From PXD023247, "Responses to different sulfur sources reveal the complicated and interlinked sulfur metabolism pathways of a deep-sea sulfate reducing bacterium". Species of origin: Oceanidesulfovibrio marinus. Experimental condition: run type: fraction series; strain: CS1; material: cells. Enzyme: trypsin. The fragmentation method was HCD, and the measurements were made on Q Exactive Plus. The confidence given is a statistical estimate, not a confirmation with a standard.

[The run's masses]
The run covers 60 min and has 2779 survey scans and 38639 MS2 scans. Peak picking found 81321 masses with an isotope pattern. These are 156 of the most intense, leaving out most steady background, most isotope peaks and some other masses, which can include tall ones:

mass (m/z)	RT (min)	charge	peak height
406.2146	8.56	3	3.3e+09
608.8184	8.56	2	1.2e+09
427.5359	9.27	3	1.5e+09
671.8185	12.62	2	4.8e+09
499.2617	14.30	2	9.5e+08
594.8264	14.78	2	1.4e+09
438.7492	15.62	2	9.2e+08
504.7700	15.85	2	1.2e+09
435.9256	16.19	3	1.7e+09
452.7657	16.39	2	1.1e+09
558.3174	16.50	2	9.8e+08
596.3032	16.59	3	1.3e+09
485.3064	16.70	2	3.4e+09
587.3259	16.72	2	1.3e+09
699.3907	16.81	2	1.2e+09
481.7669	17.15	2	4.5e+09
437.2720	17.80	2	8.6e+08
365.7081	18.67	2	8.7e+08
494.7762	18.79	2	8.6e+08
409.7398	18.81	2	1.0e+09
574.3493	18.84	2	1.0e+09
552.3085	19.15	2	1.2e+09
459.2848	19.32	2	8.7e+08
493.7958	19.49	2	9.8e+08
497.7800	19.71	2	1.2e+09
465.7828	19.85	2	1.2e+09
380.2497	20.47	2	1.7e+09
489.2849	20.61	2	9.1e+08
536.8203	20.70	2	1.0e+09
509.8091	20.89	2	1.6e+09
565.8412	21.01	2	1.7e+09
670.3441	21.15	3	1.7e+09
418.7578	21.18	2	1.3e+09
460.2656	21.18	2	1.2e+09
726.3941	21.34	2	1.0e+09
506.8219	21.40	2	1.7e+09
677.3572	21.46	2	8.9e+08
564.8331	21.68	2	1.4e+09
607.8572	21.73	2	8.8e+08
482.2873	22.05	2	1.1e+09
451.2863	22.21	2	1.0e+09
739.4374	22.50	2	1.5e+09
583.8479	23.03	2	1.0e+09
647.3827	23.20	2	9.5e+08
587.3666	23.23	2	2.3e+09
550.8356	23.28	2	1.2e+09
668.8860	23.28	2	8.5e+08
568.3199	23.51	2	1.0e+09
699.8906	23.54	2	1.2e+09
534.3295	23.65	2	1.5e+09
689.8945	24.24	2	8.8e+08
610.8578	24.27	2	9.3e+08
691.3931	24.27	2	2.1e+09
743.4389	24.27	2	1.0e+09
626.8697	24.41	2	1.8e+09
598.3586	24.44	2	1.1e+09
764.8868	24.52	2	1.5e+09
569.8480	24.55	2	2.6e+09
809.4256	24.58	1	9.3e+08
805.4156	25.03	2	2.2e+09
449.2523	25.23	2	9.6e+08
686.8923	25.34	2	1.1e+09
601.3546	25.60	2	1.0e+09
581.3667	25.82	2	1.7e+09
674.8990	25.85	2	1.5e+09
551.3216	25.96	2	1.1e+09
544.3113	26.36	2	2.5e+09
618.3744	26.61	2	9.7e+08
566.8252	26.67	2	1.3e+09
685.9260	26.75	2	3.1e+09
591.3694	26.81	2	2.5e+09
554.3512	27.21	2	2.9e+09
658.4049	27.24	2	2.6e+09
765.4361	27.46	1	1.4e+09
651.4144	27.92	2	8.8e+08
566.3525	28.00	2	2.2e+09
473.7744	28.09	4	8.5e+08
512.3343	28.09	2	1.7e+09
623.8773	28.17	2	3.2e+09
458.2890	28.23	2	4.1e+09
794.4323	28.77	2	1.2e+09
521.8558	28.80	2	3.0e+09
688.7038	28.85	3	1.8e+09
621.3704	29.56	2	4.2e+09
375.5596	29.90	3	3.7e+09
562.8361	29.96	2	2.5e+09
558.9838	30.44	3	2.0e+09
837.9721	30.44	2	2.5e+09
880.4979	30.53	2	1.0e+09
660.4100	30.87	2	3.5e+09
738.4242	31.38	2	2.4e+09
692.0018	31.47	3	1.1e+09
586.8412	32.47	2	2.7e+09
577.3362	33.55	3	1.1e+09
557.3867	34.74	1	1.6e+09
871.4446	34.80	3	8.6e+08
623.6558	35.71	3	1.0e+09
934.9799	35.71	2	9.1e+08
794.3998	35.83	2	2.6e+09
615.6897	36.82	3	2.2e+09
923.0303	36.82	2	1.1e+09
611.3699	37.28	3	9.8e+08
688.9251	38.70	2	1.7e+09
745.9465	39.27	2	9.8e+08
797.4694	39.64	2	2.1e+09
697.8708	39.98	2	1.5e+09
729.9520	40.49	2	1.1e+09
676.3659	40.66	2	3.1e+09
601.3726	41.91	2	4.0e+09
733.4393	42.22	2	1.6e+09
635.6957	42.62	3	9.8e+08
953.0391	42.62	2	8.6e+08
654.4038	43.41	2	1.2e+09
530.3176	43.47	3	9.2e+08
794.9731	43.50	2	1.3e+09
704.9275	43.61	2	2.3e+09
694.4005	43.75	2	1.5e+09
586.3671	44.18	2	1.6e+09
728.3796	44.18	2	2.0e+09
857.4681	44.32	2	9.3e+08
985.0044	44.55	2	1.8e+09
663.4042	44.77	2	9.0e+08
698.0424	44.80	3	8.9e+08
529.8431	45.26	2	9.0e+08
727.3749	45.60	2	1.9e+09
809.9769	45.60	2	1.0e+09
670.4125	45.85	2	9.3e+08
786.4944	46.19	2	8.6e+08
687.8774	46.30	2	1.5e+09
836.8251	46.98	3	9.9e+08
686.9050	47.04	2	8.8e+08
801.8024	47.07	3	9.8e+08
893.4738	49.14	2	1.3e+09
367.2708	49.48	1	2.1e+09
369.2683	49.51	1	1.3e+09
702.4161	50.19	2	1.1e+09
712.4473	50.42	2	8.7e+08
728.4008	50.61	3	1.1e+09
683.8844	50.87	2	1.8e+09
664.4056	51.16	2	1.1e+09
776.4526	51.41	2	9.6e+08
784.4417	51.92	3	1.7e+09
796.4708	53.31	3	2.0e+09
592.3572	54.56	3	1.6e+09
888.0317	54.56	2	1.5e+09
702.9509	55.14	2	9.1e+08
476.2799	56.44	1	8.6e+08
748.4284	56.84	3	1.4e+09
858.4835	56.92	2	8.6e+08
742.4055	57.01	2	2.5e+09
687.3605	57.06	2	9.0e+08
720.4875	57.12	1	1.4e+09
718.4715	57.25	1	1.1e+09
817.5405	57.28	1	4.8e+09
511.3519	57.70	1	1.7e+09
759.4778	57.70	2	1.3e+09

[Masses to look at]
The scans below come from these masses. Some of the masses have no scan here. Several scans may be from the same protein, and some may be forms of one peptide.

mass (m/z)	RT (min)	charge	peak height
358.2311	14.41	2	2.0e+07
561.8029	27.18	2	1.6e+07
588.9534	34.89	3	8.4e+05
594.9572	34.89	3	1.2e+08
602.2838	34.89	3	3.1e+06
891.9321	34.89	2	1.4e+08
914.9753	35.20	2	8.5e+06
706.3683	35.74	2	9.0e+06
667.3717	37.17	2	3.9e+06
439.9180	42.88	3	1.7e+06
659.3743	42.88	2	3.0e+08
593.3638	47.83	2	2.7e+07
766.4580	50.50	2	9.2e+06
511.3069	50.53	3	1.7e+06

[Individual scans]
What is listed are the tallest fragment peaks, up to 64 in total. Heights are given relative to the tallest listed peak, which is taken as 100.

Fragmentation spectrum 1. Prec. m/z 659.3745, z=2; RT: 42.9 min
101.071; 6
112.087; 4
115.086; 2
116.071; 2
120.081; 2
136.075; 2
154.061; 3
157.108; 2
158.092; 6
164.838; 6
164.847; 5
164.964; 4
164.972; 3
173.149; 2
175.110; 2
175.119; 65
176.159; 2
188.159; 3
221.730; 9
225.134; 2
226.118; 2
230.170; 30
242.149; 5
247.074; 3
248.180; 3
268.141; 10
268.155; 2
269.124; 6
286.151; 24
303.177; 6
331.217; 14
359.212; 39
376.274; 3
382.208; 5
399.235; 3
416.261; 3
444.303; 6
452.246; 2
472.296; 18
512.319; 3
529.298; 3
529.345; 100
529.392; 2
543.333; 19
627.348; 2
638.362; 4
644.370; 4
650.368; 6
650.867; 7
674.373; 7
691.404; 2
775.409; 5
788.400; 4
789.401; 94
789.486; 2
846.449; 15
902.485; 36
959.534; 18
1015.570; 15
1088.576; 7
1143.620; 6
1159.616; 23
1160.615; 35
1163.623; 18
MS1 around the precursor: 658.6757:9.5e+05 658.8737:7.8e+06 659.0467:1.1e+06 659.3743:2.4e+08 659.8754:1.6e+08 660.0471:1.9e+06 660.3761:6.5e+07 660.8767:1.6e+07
What it could be: {"[+229.1629]-EIAMDLLQR": 0.99}
Protein: NADH-quinone oxidoreductase subunit D (nuoD, A0ABX6NP24)
Interpreted peaks:
y1 175.119
y2 303.177
y3 416.261
y4 529.345
y5 644.370
y6 775.409
y7 846.449
y8 959.534
b1 359.212
b2 472.296
b3 543.333
b4 674.373
b5 789.401
b6 902.485
b7 1015.570
b8 1143.620
y1-H2O 157.108
y1-NH3 158.092
y2-NH3 286.151
y3-NH3 399.235
y4-NH3 512.319
y5-NH3 627.348
a1 331.217
a2 444.303
precursor-H2O++ 650.368
internal LQ 242.149
internal MD 247.074
immonium Q 101.071
immonium R-NH3 112.087
cleaved tag 230.170
precursor-H2O++ iso1 650.867

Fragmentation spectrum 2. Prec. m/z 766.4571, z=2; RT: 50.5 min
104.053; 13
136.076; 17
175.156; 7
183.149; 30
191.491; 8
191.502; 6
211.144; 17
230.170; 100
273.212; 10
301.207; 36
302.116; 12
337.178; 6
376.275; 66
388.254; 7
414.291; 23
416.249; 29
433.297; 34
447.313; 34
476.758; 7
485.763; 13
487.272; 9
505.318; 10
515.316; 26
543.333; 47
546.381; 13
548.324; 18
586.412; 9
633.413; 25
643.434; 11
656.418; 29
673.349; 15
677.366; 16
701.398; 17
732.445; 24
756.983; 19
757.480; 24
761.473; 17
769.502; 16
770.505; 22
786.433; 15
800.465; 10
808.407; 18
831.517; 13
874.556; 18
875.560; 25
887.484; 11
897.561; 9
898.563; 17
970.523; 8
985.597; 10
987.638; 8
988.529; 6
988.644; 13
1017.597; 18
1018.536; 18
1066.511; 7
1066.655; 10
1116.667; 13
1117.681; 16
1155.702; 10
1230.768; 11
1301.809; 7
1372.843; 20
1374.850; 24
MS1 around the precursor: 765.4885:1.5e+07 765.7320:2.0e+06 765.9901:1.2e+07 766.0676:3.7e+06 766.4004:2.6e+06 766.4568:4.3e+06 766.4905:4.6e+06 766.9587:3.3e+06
What it could be: {"[+229.1629]-WVWVGAVEK[+229.1629]": 0.99}
Protein: NADH-quinone oxidoreductase subunit D (nuoD, A0ABX6NP24)
Interpreted peaks:
y1 376.275
y2 505.318
y5 732.445
y6 831.517
y7 1017.597
y8 1116.667
b1 416.249
b2 515.316
b3 701.398
b4 800.465
a1 388.254
cleaved tag 230.170

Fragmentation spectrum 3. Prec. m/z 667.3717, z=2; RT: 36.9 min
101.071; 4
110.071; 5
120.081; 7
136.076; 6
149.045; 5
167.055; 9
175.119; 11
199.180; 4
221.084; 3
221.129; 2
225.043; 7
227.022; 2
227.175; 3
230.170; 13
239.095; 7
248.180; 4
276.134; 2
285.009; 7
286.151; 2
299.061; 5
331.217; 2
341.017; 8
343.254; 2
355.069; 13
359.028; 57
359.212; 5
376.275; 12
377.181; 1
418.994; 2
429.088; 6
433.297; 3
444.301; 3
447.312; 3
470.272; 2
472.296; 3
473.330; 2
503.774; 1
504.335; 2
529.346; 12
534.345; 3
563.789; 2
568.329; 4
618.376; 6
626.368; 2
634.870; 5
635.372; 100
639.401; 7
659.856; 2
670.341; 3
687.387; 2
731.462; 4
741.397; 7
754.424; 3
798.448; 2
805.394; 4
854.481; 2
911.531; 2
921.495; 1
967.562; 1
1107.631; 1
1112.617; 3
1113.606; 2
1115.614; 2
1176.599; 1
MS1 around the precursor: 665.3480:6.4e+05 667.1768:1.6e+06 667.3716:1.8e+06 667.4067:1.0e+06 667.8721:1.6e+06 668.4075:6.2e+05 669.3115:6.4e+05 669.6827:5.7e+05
Compared with scan 1, the neutral mass is about 15.99 Da heavier. Recurring here: that scan's b1, b2, y1 and y4. Shifted by that mass: that scan's b5 to 805.394.
What it could be: {"[+229.1629]-EIAM[+15.9949]DLLQR": 0.90}
Protein: NADH-quinone oxidoreductase subunit D (nuoD, A0ABX6NP24)
Interpreted peaks:
y1 175.119
y4 529.346
b1 359.212
b2 472.296
b5 805.394
y2-NH3 286.151
y7-CH4SO 798.448
y8-CH4SO 911.531
b4-CH4SO 626.368
b5-CH4SO 741.397
b6-CH4SO 854.481
b7-CH4SO 967.562
a1 331.217
a2 444.301
precursor-CH4SO++ 635.372
immonium Q 101.071
cleaved tag 230.170

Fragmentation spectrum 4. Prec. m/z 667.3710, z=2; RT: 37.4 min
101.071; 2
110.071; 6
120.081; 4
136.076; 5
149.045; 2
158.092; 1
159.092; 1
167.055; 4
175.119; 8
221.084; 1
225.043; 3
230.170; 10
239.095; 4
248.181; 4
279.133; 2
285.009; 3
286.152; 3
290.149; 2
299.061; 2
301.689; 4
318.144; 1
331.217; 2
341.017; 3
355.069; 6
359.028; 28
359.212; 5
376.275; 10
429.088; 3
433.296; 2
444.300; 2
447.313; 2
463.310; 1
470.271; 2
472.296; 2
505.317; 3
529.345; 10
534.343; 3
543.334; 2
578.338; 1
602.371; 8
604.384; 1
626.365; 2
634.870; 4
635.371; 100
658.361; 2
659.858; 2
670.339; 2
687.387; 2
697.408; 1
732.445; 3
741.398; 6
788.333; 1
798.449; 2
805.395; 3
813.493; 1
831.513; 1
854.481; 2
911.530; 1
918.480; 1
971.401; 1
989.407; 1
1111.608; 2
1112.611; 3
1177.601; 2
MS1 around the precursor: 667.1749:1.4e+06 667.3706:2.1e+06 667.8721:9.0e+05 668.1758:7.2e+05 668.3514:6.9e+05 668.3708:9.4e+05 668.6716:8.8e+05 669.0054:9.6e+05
Same precursor as scan 3. Recurring here: that scan's b1, b2, b5, y1 and y4.
What it could be: {"[+229.1629]-EIAM[+15.9949]DLLQR": 0.90}
Protein: NADH-quinone oxidoreductase subunit D (nuoD, A0ABX6NP24)
Interpreted peaks:
y1 175.119
y4 529.345
b1 359.212
b2 472.296
b3 543.334
b5 805.395
b6 918.480
y1-NH3 158.092
y2-NH3 286.152
y5-H2O 626.365
y7-CH4SO 798.449
y8-CH4SO 911.530
b5-CH4SO 741.398
b6-CH4SO 854.481
a1 331.217
a2 444.300
precursor-CH4SO++ 635.371
precursor-H2O++ 658.361
immonium Q 101.071
cleaved tag 230.170

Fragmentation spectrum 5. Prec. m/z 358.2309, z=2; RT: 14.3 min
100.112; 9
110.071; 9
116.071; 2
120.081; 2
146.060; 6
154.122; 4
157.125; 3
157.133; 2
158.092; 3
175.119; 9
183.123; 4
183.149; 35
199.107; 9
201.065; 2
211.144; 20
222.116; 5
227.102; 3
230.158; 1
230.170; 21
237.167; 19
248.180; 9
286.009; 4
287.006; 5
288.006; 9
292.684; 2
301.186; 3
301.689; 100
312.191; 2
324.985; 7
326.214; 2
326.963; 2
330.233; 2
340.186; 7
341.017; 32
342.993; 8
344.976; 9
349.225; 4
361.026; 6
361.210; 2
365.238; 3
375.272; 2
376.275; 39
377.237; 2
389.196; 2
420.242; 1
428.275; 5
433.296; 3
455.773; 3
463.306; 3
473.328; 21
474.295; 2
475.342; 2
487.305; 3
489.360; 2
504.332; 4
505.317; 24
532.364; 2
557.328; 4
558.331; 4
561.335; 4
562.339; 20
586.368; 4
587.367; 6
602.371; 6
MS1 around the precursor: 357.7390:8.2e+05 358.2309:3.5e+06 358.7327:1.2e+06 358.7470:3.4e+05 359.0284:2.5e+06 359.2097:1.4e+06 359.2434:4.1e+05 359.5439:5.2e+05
What it could be: not identified

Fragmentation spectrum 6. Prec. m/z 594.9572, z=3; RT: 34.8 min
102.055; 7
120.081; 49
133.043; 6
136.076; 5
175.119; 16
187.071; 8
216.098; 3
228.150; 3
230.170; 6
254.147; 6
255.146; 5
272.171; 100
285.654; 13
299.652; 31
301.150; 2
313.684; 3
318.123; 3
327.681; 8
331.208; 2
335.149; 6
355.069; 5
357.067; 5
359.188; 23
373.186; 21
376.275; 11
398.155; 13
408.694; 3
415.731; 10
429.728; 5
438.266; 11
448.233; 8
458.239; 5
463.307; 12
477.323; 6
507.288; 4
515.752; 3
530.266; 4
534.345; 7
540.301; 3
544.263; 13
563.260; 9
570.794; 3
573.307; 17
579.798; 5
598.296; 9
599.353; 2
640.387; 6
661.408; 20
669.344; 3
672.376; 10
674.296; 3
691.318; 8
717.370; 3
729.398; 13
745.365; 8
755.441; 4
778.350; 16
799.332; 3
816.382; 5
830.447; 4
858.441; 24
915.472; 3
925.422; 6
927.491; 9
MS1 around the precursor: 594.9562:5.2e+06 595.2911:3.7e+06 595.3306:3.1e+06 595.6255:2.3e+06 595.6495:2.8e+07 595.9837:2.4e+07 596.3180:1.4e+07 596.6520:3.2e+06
What it could be: {"[+229.1629]-VEDVGEFSQDIC[+57.0215]R": 0.99}
Protein: NADH-quinone oxidoreductase subunit D (nuoD, A0ABX6NP24)
Interpreted peaks:
y1 175.119
y2 335.149
y3 448.233
y4 563.260
y5 691.318
y6 778.350
y7 925.422
b3 573.307
b4 672.376
b5 729.398
b6 858.441
y2-NH3 318.123
y5-NH3 674.296
a6 830.447
immonium E 102.055
immonium F 120.081
immonium C(cam) 133.043
cleaved tag 230.170

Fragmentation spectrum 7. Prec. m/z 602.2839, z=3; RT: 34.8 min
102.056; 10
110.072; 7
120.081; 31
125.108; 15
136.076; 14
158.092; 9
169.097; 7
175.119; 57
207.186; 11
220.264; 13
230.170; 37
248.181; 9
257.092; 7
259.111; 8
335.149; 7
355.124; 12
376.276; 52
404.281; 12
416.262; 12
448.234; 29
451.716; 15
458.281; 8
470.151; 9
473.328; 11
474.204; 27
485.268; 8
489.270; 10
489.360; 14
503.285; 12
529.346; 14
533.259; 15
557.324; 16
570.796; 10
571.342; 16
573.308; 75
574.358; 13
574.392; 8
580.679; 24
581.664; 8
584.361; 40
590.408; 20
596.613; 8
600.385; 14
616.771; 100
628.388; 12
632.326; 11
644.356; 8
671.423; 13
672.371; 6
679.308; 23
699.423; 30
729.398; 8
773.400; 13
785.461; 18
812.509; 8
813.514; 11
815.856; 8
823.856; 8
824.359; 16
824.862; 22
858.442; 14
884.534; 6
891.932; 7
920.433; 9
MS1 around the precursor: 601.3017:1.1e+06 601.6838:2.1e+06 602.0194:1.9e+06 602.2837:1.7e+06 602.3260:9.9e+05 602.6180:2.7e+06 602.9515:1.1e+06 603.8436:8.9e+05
What it could be: unassigned

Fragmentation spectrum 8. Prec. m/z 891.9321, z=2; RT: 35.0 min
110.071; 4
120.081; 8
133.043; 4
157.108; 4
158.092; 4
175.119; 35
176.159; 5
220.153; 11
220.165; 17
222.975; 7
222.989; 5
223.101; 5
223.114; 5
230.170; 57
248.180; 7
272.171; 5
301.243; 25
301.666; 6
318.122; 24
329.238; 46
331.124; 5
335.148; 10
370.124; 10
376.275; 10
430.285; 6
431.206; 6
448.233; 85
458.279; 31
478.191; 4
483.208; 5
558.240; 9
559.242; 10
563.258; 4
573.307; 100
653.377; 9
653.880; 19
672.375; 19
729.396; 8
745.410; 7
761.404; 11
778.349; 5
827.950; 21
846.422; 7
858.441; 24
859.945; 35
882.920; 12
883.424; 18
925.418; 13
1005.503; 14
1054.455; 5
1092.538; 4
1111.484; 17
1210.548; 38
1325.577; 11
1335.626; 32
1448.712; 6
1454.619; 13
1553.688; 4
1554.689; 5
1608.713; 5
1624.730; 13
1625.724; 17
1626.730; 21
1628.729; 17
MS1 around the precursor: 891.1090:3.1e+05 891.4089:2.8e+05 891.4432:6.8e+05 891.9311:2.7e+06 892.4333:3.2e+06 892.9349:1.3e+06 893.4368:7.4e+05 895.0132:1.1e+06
The same neutral mass as scan 6, at another charge and at about the same time. The peaks in common include that scan's b5, b6, y1, y2, y3, y4, y6 and y7.
What it could be: {"[+229.1629]-VEDVGEFSQDIC[+57.0215]R": 0.99}
Protein: NADH-quinone oxidoreductase subunit D (nuoD, A0ABX6NP24)
Interpreted peaks:
y1 175.119
y2 335.148
y3 448.233
y4 563.258
y6 778.349
y7 925.418
y8 1054.455
y9 1111.484
y10 1210.548
y11 1325.577
y12 1454.619
b1 329.238
b2 458.279
b3 573.307
b4 672.375
b5 729.396
b6 858.441
b7 1005.503
b8 1092.538
b10 1335.626
b11 1448.712
y1-H2O 157.108
y1-NH3 158.092
y2-NH3 318.122
y3-NH3 431.206
a1 301.243
a2 430.285
precursor-H2O++ 882.920
internal SQD 331.124
internal FSQD 478.191
immonium F 120.081
immonium C(cam) 133.043
cleaved tag 230.170
precursor-H2O++ iso1 883.424

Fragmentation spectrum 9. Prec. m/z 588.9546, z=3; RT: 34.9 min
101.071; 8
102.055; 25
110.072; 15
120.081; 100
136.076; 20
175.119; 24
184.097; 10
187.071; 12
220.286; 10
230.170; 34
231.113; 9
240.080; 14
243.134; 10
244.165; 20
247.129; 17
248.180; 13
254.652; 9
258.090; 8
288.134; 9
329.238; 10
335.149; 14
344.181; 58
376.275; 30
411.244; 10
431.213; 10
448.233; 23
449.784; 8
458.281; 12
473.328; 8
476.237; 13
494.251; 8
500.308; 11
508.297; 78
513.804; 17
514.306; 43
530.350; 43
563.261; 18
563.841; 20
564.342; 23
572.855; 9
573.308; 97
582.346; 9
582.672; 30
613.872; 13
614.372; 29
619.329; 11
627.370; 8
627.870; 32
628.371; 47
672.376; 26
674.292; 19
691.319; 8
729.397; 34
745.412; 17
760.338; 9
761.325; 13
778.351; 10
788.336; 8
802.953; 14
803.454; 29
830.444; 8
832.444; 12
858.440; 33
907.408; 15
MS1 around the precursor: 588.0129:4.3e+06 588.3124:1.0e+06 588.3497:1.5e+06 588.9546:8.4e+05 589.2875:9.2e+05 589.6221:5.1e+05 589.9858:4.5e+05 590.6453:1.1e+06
What it could be: unidentified

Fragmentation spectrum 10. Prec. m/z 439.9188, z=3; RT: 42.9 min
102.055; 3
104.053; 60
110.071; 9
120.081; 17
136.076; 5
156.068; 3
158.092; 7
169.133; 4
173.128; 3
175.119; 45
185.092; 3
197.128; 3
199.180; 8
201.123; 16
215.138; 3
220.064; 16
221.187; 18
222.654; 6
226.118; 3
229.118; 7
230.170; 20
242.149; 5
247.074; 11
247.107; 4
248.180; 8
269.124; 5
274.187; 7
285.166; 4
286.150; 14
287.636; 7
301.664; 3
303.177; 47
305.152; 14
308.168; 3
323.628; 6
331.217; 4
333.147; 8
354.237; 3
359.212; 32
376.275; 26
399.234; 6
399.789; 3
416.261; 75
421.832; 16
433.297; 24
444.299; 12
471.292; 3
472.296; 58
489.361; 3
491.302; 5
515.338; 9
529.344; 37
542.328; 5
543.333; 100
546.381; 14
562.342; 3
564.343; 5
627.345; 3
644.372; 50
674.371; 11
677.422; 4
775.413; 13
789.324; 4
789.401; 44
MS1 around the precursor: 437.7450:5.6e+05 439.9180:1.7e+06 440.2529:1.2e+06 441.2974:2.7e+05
Same neutral mass as scan 1, in a different charge state and at about the same time. Shared peaks include scan 1's b4, b5, y1, y2, y3, y4, y5 and y6.
What it could be: {"[+229.1629]-EIAMDLLQR": 0.99}
Protein: NADH-quinone oxidoreductase subunit D (nuoD, A0ABX6NP24)
Interpreted peaks:
y1 175.119
y2 303.177
y3 416.261
y4 529.344
y5 644.372
y6 775.413
b1 359.212
b2 472.296
b3 543.333
b4 674.371
b5 789.401
y1-NH3 158.092
y2-H2O 285.166
y2-NH3 286.150
y3-NH3 399.234
y5-NH3 627.345
a1 331.217
a2 444.299
a3 515.338
internal DL-CO 201.123
internal DL 229.118
internal LQ 242.149
internal MD 247.074
immonium E 102.055
immonium M 104.053
cleaved tag 230.170

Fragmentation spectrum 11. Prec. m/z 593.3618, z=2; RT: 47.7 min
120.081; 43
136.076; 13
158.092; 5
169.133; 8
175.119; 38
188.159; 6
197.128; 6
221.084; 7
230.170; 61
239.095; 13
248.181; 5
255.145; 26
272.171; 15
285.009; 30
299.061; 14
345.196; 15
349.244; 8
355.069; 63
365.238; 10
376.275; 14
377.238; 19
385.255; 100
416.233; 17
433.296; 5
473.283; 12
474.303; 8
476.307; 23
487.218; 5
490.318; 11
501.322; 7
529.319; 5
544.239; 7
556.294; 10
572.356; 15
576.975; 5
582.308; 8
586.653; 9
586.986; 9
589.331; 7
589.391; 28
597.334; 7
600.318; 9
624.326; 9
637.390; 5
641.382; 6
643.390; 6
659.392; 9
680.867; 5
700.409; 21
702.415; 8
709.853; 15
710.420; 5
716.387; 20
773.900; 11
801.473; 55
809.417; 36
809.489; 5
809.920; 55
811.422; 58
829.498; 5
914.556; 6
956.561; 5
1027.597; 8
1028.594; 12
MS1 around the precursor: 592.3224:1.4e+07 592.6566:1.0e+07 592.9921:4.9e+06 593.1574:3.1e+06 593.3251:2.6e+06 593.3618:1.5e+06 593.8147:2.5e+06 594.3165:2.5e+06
What it could be: {"[+229.1629]-FVIPDIPR": 0.99}
Protein: Glycosyltransferase (DQK91_03555, A0A6P1ZKB6)
Interpreted peaks:
y1 175.119
y2 272.171
y3 385.255
y5 597.334
y6 710.420
y7 809.489
b1 377.238
b2 476.307
b3 589.391
b5 801.473
b6 914.556
y1-NH3 158.092
y2-NH3 255.145
a1 349.244
immonium F 120.081
cleaved tag 230.170

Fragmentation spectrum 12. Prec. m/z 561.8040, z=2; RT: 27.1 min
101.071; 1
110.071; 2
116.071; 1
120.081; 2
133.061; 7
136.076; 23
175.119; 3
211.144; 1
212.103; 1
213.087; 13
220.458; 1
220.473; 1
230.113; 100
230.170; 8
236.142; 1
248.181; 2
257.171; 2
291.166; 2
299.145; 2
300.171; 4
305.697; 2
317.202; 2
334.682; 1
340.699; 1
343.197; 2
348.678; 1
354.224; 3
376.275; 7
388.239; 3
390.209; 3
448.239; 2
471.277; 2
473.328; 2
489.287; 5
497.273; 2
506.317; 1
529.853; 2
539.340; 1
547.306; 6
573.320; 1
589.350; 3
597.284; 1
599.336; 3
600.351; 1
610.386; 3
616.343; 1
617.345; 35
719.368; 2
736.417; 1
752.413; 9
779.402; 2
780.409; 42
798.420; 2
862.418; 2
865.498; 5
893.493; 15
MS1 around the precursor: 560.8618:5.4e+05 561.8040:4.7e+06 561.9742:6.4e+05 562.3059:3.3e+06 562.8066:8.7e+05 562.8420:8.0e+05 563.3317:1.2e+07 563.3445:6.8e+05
What it could be: {"[+229.1629]-SATQYLPN": 0.99}
Protein: NADH-quinone oxidoreductase subunit D (nuoD, A0ABX6NP24)
Interpreted peaks:
y1 133.061
y2 230.113
y3 343.197
b1 317.202
b2 388.239
b3 489.287
b4 617.345
b5 780.409
b6 893.493
y2-H2O 212.103
y2-NH3 213.087
b3-H2O 471.277
b4-H2O 599.336
a4 589.350
a5 752.413
a6 865.498
internal LP 211.144
immonium Q 101.071
immonium Y 136.076
cleaved tag 230.170

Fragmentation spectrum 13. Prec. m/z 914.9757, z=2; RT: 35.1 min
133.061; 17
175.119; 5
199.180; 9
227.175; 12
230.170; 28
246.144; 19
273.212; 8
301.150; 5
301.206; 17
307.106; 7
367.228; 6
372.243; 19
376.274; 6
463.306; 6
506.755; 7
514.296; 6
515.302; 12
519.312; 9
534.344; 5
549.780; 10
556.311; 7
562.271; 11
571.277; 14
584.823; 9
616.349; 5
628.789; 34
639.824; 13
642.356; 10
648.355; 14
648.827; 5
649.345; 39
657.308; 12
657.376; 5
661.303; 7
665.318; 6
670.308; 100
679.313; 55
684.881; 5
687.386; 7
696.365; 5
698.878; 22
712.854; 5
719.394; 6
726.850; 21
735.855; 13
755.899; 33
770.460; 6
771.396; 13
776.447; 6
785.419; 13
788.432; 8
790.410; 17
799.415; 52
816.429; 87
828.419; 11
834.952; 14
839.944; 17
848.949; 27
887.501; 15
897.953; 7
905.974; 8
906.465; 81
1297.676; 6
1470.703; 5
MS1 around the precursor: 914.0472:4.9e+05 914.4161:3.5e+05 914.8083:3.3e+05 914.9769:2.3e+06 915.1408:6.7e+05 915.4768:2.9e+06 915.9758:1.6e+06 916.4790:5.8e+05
What it could be: {"[+229.1629]-HFQEGPSEDTLIIN": 0.90}
Protein: NADH-quinone oxidoreductase subunit D (nuoD, A0ABX6NP24)
Interpreted peaks:
y1 133.061
y2 246.144
b1 367.228
b2 514.296
b3 642.356
b4 771.396
b5 828.419
b7++ 506.755
b8++ 571.277
b9++ 628.789
b10++ 679.313
b11 1470.703
b11++ 735.855
y7-H2O 799.415
b8-H2O++ 562.271
b10-H2O++ 670.308
b11-H2O++ 726.850
internal LI-CO 199.180
internal LI 227.175
cleaved tag 230.170

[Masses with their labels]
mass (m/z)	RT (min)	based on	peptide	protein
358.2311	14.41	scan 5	unknown	-
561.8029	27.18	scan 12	[+229.1629]-SATQYLPN	nuoD
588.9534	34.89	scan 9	unknown	-
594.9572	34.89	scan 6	[+229.1629]-VEDVGEFSQDIC[+57.0215]R	nuoD
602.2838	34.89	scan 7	unknown	-
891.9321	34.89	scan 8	[+229.1629]-VEDVGEFSQDIC[+57.0215]R	nuoD
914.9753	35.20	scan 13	[+229.1629]-HFQEGPSEDTLIIN	nuoD
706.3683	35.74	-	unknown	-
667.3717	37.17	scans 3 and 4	[+229.1629]-EIAM[+15.9949]DLLQR	nuoD
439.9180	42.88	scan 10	[+229.1629]-EIAMDLLQR	nuoD
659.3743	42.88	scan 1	[+229.1629]-EIAMDLLQR	nuoD
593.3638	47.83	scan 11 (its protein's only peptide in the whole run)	[+229.1629]-FVIPDIPR	Glycosyltransferase (A0A6P1ZKB6) (rests on one peptide)
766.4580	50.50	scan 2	[+229.1629]-WVWVGAVEK[+229.1629]	nuoD
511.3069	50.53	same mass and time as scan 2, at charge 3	[+229.1629]-WVWVGAVEK[+229.1629]	nuoD

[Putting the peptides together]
- Scans 1, 2, 3, 4, 6, 8, 10, 12 and 13: 5 peptides of NADH-quinone oxidoreductase subunit D (nuoD, A0ABX6NP24). These scans cover residues 34-47, 92-99, 113-121, 172-180 and 236-248 of its 406 residues.